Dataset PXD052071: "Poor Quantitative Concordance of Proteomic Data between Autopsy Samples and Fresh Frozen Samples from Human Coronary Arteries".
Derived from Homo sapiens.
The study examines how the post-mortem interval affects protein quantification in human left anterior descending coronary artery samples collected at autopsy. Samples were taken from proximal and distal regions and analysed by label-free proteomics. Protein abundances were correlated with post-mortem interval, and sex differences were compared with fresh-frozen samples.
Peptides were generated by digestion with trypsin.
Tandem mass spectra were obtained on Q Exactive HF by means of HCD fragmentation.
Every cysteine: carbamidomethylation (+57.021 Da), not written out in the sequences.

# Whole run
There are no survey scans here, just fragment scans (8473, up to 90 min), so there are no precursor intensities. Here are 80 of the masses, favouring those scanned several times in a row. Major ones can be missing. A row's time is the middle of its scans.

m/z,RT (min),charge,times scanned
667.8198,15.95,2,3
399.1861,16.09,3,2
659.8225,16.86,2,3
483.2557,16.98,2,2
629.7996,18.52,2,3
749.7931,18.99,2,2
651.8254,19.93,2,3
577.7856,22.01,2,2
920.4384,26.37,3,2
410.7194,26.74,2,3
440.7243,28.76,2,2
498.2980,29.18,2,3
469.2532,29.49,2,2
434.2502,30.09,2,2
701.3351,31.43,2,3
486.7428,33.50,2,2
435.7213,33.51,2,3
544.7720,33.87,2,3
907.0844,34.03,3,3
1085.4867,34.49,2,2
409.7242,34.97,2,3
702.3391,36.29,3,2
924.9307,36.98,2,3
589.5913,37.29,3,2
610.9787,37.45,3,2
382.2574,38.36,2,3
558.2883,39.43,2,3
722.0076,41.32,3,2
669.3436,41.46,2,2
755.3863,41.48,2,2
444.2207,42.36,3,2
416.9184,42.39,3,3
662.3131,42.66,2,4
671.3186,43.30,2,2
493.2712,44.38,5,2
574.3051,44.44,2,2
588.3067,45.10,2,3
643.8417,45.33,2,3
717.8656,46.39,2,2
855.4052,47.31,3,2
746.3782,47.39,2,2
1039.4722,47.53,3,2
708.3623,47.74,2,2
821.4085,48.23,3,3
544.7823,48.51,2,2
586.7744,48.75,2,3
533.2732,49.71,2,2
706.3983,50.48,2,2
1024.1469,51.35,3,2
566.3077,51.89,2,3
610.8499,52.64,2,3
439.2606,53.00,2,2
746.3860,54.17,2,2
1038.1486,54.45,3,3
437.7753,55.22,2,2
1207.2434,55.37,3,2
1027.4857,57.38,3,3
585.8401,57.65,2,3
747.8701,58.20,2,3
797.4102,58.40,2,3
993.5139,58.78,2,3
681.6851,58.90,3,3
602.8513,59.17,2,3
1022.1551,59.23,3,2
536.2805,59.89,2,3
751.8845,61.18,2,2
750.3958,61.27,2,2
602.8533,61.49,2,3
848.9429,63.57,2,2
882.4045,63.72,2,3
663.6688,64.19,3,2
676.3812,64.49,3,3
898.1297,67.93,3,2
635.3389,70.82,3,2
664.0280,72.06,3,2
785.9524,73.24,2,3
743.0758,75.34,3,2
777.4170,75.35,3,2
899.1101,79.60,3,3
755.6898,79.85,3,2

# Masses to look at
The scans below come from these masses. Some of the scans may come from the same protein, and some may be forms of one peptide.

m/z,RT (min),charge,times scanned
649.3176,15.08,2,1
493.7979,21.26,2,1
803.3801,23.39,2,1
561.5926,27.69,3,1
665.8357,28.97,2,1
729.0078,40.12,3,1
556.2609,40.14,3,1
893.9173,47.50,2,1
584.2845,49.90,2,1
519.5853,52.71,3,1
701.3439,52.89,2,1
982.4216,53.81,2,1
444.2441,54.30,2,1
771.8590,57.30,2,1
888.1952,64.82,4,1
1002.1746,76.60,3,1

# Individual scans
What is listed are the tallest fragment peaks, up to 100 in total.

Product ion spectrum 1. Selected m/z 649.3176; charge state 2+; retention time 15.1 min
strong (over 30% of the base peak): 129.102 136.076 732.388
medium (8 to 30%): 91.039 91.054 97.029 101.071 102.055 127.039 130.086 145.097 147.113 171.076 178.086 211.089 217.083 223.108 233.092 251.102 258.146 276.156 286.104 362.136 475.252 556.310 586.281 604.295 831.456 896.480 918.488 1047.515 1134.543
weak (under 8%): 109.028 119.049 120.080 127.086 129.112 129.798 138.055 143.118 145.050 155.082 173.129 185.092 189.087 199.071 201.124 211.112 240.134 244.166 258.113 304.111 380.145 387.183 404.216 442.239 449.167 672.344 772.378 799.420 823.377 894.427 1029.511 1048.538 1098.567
Leading candidate: YSESVKEAQEK 0.99
Source protein: Tropomyosin beta chain (TPM2, P07951)
Fragment assignments: 101.07 (Imm-Q), 102.06 (Imm-E), 129.10 (y1-18), 130.09 (y1-17), 136.08 (Imm-Y), 147.11 (y1), 189.09 (internal SE-28), 199.07 (internal SE-18), 217.08 (internal SE), 223.11 (a2), 233.09 (b2-18), 251.10 (b2), 258.15 (y2-18), 276.16 (y2), 362.14 (b3-18), 380.15 (b3), 387.18 (y3-17), 404.22 (y3), 449.17 (b4-18), 475.25 (y4), 586.28 (y5-18), 604.30 (y5), 732.39 (y6), 823.38 (b7), 831.46 (y7), 894.43 (b8), 918.49 (y8), 1029.51 (y9-18), 1047.52 (y9)

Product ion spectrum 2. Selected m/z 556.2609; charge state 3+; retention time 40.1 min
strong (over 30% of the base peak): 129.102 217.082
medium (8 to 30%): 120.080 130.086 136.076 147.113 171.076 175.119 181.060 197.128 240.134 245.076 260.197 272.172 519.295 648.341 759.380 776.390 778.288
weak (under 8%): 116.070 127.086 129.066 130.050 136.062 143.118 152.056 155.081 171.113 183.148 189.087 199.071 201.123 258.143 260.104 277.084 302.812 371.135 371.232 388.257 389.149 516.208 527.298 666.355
Leading candidate: DEEKM(ox)ELQEMQLK 0.50; else DEEKM(ox)EIQEMQLK 0.50
Mass alone cannot separate the I and L versions.
Source protein: Tropomyosin beta chain (TPM2, P07951) (or a close relative)
Fragment assignments, taking the likeliest candidate: 129.10 (y1-18), 130.09 (y1-17), 147.11 (y1), 217.08 (a2), 240.13 (internal EK-18), 245.08 (b2), 258.14 (internal EK), 260.10 (internal MQ), 260.20 (y2), 277.08 (internal M(ox)E), 371.14 (internal QEM-18), 371.23 (y3-17), 388.26 (y3), 389.15 (internal QEM), 519.30 (y4), 648.34 (y5), 759.38 (y6-17), 776.39 (y6), 778.29 (b6)

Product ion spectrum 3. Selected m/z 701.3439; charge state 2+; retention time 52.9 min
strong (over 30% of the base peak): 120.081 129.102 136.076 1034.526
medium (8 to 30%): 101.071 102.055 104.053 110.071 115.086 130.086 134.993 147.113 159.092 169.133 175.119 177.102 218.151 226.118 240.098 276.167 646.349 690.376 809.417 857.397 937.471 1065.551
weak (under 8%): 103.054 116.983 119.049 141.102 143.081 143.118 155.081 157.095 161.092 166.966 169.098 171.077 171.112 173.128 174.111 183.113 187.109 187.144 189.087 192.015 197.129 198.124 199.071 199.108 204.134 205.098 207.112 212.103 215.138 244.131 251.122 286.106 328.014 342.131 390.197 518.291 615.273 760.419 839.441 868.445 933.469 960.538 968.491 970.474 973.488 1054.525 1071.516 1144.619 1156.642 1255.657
Leading candidate: GFYPQYGALETR 0.99
Source protein: KN motif and ankyrin repeat domain-containing protein 2 (KANK2, Q63ZY3)
Fragment assignments: 101.07 (Imm-Q), 102.06 (Imm-E), 120.08 (Imm-F), 136.08 (Imm-Y), 175.12 (y1), 177.10 (a2), 198.12 (internal PQ-28), 205.10 (b2), 226.12 (internal PQ), 276.17 (y2), 518.29 (y4), 646.35 (y6), 809.42 (y7), 937.47 (y8), 1034.53 (y9)

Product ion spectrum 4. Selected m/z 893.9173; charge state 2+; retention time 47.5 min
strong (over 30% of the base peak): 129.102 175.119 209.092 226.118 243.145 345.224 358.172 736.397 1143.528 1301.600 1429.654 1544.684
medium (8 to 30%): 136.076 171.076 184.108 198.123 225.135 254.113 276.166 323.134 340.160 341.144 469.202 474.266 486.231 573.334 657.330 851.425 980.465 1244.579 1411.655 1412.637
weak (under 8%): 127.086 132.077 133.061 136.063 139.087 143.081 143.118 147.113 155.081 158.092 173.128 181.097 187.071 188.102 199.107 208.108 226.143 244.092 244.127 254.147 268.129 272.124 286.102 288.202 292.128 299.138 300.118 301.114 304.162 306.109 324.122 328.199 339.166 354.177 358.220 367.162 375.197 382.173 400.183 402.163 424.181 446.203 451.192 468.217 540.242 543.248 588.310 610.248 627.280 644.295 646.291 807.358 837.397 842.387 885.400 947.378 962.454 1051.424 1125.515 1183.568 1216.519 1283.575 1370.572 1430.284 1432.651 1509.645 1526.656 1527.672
Leading candidate: NKDQGTYEDYVEGLR 0.99
Source protein: Myosin light polypeptide 6 (MYL6, P60660)
Fragment assignments: 136.08 (Imm-Y), 158.09 (y1-17), 175.12 (y1), 187.07 (internal EG), 225.14 (b2-18), 226.12 (b2-17), 243.15 (b2), 244.09 (internal DQ), 244.13 (internal KD), 288.20 (y2), 301.11 (internal DQG), 328.20 (y3-17), 340.16 (b3-18), 341.14 (b3-17), 345.22 (y3), 358.17 (b3), 402.16 (internal DQGT), 468.22 (b4-18), 469.20 (b4-17), 474.27 (y4), 486.23 (b4), 543.25 (b5), 573.33 (y5), 644.30 (b6), 736.40 (y6), 807.36 (b7), 851.43 (y7), 885.40 (precursor-17^2), 962.45 (y8-18), 980.47 (y8), 1051.42 (b9), 1125.52 (y9-18), 1143.53 (y9), 1244.58 (y10), 1301.60 (y11), 1411.66 (y12-18), 1412.64 (y12-17), 1429.65 (y12), 1544.68 (y13)

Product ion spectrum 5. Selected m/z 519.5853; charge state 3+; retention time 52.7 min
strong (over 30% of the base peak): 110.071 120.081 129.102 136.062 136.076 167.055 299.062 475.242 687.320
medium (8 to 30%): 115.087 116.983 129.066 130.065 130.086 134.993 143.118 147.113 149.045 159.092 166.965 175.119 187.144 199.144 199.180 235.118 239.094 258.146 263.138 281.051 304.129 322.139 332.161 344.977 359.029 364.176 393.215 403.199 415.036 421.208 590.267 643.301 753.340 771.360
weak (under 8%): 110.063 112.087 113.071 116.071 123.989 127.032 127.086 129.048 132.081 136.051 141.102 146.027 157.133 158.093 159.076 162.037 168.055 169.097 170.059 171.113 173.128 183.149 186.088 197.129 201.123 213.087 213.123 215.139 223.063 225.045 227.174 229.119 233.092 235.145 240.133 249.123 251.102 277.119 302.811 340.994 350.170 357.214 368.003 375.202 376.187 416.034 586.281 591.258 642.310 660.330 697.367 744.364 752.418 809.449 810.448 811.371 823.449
Leading candidate: HPFGFGQVPDNWR 0.99
Source protein: Lysyl oxidase homolog 1 (LOXL1, Q08397)
Fragment assignments: 110.07 (Imm-H), 112.09 (Imm-R-17), 120.08 (Imm-F), 158.09 (y1-17), 159.09 (Imm-W), 175.12 (y1), 235.12 (b2), 364.18 (b3-18), 475.24 (y3), 586.28 (b5), 590.27 (y4), 643.30 (b6), 687.32 (y5), 753.34 (b7-18), 771.36 (b7)

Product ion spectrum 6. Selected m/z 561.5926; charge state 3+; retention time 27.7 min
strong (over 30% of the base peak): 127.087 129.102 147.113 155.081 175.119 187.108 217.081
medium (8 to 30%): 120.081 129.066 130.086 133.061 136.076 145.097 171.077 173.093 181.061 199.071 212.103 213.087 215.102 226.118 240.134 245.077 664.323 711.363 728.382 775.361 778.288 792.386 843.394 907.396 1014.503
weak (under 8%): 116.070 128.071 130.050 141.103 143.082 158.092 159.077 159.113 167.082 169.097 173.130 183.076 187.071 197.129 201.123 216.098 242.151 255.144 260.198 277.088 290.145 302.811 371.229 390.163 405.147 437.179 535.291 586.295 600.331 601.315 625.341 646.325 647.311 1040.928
Leading candidate: DEEKM(ox)ELQEM(ox)QLK 0.50; else DEEKM(ox)EIQEM(ox)QLK 0.50
Mass alone cannot separate the I and L versions.
Source protein: Tropomyosin beta chain (TPM2, P07951) (or a close relative)
Fragment assignments, taking the likeliest candidate: 129.10 (y1-18), 130.09 (y1-17), 147.11 (y1), 217.08 (a2), 245.08 (b2), 260.20 (y2), 371.23 (y3-17), 405.15 (internal QEM(ox)), 535.29 (y4), 600.33 (y5-64), 646.33 (y5-18), 647.31 (y5-17), 775.36 (y6-17), 778.29 (b6), 792.39 (y6)

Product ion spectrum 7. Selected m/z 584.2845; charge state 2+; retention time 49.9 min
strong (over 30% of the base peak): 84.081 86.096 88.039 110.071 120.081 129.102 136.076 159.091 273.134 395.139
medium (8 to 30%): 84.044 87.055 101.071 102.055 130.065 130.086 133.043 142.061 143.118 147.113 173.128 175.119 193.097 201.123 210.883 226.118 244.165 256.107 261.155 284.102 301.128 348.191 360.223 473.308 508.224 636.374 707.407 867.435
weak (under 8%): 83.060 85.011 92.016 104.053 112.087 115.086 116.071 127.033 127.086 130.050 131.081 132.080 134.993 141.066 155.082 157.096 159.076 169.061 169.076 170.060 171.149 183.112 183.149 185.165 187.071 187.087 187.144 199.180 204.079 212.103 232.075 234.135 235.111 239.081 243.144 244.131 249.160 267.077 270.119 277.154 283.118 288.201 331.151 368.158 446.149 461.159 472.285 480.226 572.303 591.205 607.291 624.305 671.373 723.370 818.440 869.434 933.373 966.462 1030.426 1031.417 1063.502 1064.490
Leading candidate: NWCAYIVNK 0.99
Source protein: EMILIN-2 (EMILIN2, Q9BXX0)
Fragment assignments: 84.08 (Imm-K-17), 86.10 (Imm-L/I), 87.06 (a1), 129.10 (y1-18), 130.09 (y1-17), 133.04 (Imm-C(cam)), 136.08 (Imm-Y), 147.11 (y1), 159.09 (Imm-W), 243.14 (y2-18), 244.13 (y2-17), 261.16 (y2), 273.13 (a2), 283.12 (b2-18), 284.10 (b2-17), 301.13 (b2), 348.19 (internal AYI), 360.22 (y3), 395.14 (internal CAY), 461.16 (b3), 473.31 (y4), 508.22 (internal CAYI), 636.37 (y5), 707.41 (y6), 867.44 (y7)

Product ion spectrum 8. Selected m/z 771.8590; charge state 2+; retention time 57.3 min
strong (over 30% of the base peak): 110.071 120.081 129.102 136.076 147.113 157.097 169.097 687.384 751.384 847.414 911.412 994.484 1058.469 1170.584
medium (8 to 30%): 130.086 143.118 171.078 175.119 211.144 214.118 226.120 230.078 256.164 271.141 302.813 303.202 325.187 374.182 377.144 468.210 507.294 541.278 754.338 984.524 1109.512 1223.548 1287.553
Leading candidate: VGVNDFCPM(ox)GFGVK 0.99
Source protein: Biglycan (BGN, P21810)
Fragment assignments: 120.08 (Imm-F), 129.10 (a2), 130.09 (y1-17), 147.11 (y1), 157.10 (b2), 214.12 (internal VN), 230.08 (internal ND), 256.16 (b3), 271.14 (internal GVN), 303.20 (y3), 377.14 (internal NDF), 468.21 (b5-17), 507.29 (y5), 687.38 (y7-64), 751.38 (y7), 847.41 (y8-64), 911.41 (y8), 994.48 (y9-64), 1058.47 (y9), 1109.51 (y10-64), 1223.55 (y11-64), 1287.55 (y11)

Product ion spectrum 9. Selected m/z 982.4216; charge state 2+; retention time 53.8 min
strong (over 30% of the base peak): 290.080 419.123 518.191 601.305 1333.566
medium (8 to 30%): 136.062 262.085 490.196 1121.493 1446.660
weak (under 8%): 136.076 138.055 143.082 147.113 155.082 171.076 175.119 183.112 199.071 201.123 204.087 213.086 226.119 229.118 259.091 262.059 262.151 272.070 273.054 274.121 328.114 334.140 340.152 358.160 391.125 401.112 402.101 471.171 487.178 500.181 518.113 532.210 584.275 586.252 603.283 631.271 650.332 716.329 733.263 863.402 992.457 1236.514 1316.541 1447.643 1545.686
Leading candidate: CEEVIPDEEFDPQNSR 0.99
Source protein: Latent-transforming growth factor beta-binding protein 2 (LTBP2, Q14767)
Fragment assignments: 175.12 (y1), 201.12 (internal EV-28), 213.09 (internal PD), 226.12 (internal PQ), 229.12 (internal EV), 259.09 (internal EE), 262.09 (a2), 262.15 (y2), 272.07 (b2-18), 290.08 (b2), 340.15 (internal EEV-18), 358.16 (internal EEV), 391.13 (a3), 401.11 (b3-18), 419.12 (b3), 471.17 (internal PDEE), 490.20 (a4), 500.18 (b4-18), 518.19 (b4), 584.28 (y5-17), 601.31 (y5), 603.28 (a5), 631.27 (b5), 716.33 (y6), 733.26 (internal PDEEFD), 863.40 (y7), 1121.49 (y9), 1236.51 (y10), 1316.54 (y11-17), 1333.57 (y11), 1446.66 (y12)

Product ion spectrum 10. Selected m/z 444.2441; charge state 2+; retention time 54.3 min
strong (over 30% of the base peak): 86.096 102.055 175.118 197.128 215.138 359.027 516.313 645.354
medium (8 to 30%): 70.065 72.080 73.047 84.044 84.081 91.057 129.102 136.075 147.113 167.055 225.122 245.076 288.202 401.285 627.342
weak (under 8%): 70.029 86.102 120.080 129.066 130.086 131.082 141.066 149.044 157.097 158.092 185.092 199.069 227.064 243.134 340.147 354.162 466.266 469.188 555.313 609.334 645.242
Leading candidate: ELEDLLR 0.99
Source protein: Biglycan (BGN, P21810) (or a close relative)
Fragment assignments: 84.04 (Imm-E-18), 86.10 (Imm-L/I), 102.06 (a1), 158.09 (y1-17), 175.12 (y1), 215.14 (a2), 225.12 (b2-18), 227.06 (internal ED-18), 243.13 (b2), 245.08 (internal ED), 288.20 (y2), 354.16 (b3-18), 401.29 (y3), 469.19 (b4-18), 516.31 (y4), 627.34 (y5-18), 645.35 (y5)

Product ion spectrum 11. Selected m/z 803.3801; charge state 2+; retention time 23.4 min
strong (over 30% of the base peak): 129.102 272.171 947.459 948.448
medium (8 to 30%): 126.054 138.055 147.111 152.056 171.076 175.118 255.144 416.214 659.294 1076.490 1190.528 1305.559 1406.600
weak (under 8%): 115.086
Leading candidate: KATDNEPSQFSEPR 0.99
Source protein: EMILIN-2 (EMILIN2, Q9BXX0)
Fragment assignments: 175.12 (y1), 255.14 (y2-17), 272.17 (y2), 416.21 (b4), 659.29 (b6), 947.46 (y8), 1076.49 (y9), 1190.53 (y10), 1305.56 (y11), 1406.60 (y12)

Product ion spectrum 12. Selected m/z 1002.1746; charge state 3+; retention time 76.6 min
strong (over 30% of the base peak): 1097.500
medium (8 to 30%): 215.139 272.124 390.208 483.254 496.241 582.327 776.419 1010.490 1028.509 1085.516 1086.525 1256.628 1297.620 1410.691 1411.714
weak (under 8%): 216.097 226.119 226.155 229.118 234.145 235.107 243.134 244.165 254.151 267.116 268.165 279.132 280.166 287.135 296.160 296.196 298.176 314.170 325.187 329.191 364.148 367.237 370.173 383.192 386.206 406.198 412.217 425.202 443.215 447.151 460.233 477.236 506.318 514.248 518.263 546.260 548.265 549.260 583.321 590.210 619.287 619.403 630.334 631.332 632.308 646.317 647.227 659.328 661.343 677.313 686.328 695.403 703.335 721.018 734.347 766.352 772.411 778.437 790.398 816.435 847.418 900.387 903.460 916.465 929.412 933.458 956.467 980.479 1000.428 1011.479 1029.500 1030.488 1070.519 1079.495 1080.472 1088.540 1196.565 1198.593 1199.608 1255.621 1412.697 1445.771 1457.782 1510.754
Leading candidate: ETAEAYLGQPVKHAVITVPAYFNDSQR 0.90
Source protein: Heat shock 70 kDa protein 6 (HSPA6, P17066)
Fragment assignments: 268.17 (internal VPA), 272.12 (internal AEA), 280.17 (internal TVP-18), 298.18 (internal TVP), 325.19 (internal QPV), 364.15 (internal EAY), 390.21 (y3), 477.24 (internal EAYL), 549.26 (y9^2), 619.29 (y5), 766.35 (y6), 929.41 (y7), 1079.50 (y9-18), 1080.47 (y9-17), 1097.50 (y9), 1196.57 (y10), 1297.62 (y11), 1410.69 (y12)

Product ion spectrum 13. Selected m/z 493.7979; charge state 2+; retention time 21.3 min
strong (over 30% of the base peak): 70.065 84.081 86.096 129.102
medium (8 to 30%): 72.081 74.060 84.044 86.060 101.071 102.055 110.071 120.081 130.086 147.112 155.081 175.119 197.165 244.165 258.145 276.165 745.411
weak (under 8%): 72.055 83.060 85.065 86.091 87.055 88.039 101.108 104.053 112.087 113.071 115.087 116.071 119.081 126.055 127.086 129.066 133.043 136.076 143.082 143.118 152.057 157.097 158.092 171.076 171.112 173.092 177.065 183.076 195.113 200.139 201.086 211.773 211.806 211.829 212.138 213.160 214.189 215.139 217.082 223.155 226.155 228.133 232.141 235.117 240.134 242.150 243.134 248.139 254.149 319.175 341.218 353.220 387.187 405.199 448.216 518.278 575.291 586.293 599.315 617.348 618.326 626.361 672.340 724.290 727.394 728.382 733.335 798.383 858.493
Leading candidate: KIQVLEEK 0.99
Source protein: EMILIN-2 (EMILIN2, Q9BXX0)
Fragment assignments: 72.08 (Imm-V), 84.04 (Imm-E-18), 84.08 (Imm-K-17), 86.10 (Imm-L/I), 101.07 (Imm-Q), 101.11 (a1), 102.06 (Imm-E), 129.10 (y1-18), 130.09 (y1-17), 147.11 (y1), 214.19 (a2), 226.16 (b4-18^2), 258.15 (y2-18), 341.22 (internal IQV), 353.22 (b3-17), 387.19 (y3-18), 405.20 (y3), 518.28 (y4), 617.35 (y5), 727.39 (y6-18), 728.38 (y6-17), 745.41 (y6), 858.49 (y7)

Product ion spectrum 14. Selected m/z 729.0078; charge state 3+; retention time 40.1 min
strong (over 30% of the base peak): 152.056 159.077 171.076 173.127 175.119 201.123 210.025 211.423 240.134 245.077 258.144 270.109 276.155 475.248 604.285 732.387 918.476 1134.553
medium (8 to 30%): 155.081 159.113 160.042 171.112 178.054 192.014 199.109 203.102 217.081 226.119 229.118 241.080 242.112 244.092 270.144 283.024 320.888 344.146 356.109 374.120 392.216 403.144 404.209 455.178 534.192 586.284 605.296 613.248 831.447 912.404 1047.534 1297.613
Against scan 1, the neutral mass is about 887.38 Da heavier. Recurring here: that scan's y2, y3, y4, y5, y6, y7, y8 and y9.
Leading candidate: GTEDEVEKYSESVKEAQEK 0.99
Source protein: Tropomyosin beta chain (TPM2, P07951)
Fragment assignments: 159.08 (b2), 217.08 (internal SE), 229.12 (y4-18^2), 258.14 (y2-18), 270.11 (b3-18), 276.16 (y2), 403.14 (b4), 404.21 (y3), 475.25 (y4), 586.28 (y5-18), 604.29 (y5), 613.25 (b6-18), 732.39 (y6), 831.45 (y7), 918.48 (y8), 1047.53 (y9), 1134.55 (y10), 1297.61 (y11)

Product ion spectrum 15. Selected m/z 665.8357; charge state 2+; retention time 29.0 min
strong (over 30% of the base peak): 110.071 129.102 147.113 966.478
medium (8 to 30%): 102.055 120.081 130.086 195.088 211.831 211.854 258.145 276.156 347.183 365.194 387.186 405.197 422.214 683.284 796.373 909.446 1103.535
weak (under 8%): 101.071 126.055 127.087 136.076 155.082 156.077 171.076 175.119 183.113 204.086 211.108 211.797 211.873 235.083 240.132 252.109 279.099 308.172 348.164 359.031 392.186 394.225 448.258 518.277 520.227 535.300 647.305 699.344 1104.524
Leading candidate: INHGILYDEEK 0.99
Source protein: Complement factor H-related protein 1 (CFHR1, Q03591) (or a close relative)
Fragment assignments: 102.06 (Imm-E), 110.07 (Imm-H), 129.10 (y1-18), 130.09 (y1-17), 136.08 (Imm-Y), 147.11 (y1), 195.09 (internal HG), 211.11 (b2-17), 252.11 (internal NH), 258.15 (y2-18), 276.16 (y2), 279.10 (internal YD), 308.17 (internal HGI), 347.18 (b3-18), 348.16 (b3-17), 365.19 (b3), 387.19 (y3-18), 405.20 (y3), 422.21 (b4), 518.28 (b5-17), 520.23 (y4), 535.30 (b5), 683.28 (y5), 796.37 (y6), 909.45 (y7), 966.48 (y8), 1103.54 (y9)

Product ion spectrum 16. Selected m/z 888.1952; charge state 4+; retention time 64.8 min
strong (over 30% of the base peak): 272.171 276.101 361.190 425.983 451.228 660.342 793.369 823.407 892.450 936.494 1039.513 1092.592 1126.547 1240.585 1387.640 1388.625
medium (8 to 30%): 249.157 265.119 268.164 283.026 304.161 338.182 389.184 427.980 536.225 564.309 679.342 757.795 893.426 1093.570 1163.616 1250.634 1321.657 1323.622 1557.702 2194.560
Leading candidate: TYDQGFVYYRPAGGGVGAGAAAVASAGVIYPYQPR 0.60
Source protein: Lysyl oxidase homolog 1 (LOXL1, Q08397), if the peptide is right
Fragment assignments: 265.12 (b2), 272.17 (y2), 660.34 (y5), 823.41 (y6), 936.49 (y7), 1092.59 (y9), 1163.62 (y10), 1250.63 (y11), 1557.70 (b14-18)

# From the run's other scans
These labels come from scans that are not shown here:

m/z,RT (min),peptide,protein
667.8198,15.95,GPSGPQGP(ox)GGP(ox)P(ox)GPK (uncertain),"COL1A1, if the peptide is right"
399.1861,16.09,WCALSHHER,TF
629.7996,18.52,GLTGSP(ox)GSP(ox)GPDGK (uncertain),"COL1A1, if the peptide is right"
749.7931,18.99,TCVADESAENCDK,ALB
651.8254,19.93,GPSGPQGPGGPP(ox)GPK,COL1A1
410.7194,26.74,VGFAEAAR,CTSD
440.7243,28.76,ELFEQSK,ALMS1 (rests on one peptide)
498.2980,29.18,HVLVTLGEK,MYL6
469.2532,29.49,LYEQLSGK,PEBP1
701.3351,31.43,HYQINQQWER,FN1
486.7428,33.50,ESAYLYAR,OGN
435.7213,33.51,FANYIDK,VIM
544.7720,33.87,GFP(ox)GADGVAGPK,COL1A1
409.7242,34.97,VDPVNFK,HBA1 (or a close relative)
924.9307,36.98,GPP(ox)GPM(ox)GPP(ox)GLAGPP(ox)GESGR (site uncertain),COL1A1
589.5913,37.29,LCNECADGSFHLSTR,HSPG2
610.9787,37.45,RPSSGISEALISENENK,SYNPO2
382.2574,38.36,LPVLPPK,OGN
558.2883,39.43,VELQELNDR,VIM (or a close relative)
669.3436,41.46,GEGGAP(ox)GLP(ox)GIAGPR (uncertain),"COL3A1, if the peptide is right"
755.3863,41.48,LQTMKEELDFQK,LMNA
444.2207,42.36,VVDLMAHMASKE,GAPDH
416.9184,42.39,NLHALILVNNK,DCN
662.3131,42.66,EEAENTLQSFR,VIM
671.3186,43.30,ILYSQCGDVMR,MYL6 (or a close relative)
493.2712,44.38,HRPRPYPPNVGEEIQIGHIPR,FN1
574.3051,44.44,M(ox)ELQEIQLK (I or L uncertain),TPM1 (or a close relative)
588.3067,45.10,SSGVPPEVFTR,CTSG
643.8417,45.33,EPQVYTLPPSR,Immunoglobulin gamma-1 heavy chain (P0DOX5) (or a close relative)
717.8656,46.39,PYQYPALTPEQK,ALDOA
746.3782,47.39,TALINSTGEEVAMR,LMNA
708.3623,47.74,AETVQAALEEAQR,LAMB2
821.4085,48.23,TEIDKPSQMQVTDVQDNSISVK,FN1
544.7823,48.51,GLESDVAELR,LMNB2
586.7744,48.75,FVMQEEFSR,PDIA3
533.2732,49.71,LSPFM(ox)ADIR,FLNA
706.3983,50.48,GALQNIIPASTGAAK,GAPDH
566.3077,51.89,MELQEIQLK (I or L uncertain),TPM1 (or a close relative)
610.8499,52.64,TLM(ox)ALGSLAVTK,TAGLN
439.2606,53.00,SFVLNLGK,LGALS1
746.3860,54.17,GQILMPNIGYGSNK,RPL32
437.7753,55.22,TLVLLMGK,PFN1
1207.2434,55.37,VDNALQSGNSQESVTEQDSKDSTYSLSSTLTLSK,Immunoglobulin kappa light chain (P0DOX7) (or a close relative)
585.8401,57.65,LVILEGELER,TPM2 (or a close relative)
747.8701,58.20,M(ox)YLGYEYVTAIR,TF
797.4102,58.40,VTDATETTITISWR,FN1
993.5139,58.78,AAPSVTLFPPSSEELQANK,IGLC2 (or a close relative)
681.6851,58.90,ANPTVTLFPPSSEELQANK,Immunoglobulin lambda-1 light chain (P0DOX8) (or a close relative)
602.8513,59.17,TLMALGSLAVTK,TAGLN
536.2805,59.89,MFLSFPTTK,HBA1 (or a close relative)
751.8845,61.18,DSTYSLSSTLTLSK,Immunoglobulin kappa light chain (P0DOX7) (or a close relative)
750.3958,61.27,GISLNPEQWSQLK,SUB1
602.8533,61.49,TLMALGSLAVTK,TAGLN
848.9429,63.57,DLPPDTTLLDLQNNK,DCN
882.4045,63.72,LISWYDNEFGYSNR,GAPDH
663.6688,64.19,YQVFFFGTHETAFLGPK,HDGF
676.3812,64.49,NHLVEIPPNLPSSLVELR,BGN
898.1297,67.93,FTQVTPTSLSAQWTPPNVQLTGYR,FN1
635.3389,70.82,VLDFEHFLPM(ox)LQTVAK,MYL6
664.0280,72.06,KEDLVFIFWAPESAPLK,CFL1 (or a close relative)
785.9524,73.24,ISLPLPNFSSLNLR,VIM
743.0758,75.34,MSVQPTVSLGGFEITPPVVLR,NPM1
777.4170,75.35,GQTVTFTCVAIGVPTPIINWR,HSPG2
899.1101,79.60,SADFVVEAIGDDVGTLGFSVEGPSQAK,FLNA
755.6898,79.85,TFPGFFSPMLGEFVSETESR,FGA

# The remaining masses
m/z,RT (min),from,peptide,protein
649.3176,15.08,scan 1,YSESVKEAQEK,TPM2
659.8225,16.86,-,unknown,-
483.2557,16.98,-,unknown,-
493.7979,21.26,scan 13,KIQVLEEK,EMILIN2
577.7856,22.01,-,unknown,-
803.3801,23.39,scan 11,KATDNEPSQFSEPR,EMILIN2
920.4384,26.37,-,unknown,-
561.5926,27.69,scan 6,DEEKM(ox)ELQEM(ox)QLK (I or L uncertain),TPM2 (or a close relative)
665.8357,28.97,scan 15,INHGILYDEEK,CFHR1 (or a close relative)
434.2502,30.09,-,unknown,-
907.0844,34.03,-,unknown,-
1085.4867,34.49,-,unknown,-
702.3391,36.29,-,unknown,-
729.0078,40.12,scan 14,GTEDEVEKYSESVKEAQEK,TPM2
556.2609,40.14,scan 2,DEEKM(ox)ELQEMQLK (I or L uncertain),TPM2 (or a close relative)
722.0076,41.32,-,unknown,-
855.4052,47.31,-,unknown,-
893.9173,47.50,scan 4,NKDQGTYEDYVEGLR,MYL6
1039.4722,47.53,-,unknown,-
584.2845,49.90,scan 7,NWCAYIVNK,EMILIN2
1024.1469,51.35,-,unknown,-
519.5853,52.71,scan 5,HPFGFGQVPDNWR,LOXL1
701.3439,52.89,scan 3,GFYPQYGALETR,KANK2
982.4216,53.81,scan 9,CEEVIPDEEFDPQNSR,LTBP2
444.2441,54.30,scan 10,ELEDLLR,BGN (or a close relative)
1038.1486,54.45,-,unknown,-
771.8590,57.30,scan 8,VGVNDFCPM(ox)GFGVK,BGN
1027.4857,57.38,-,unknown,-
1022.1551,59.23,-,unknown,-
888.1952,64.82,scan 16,TYDQGFVYYRPAGGGVGAGAAAVASAGVIYPYQPR (uncertain),"LOXL1, if the peptide is right"
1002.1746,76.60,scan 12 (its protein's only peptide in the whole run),ETAEAYLGQPVKHAVITVPAYFNDSQR,HSPA6 (rests on one peptide)

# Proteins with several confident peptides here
- Scans 1, 2, 6 and 14: 3 peptides of Tropomyosin beta chain (TPM2, P07951). These scans cover residues 52-70 and 137-149 of its 284 residues. 1 of the peptides could also come from a close relative.
- Scans 7, 11 and 13: 3 peptides of EMILIN-2 (EMILIN2, Q9BXX0). These scans cover residues 46-54, 142-155 and 183-190 of its 1053 residues.
- Scans 8 and 10: 2 peptides of Biglycan (BGN, P21810). These scans cover residues 245-251 and 315-328 of its 368 residues. 1 of the peptides could also come from a close relative.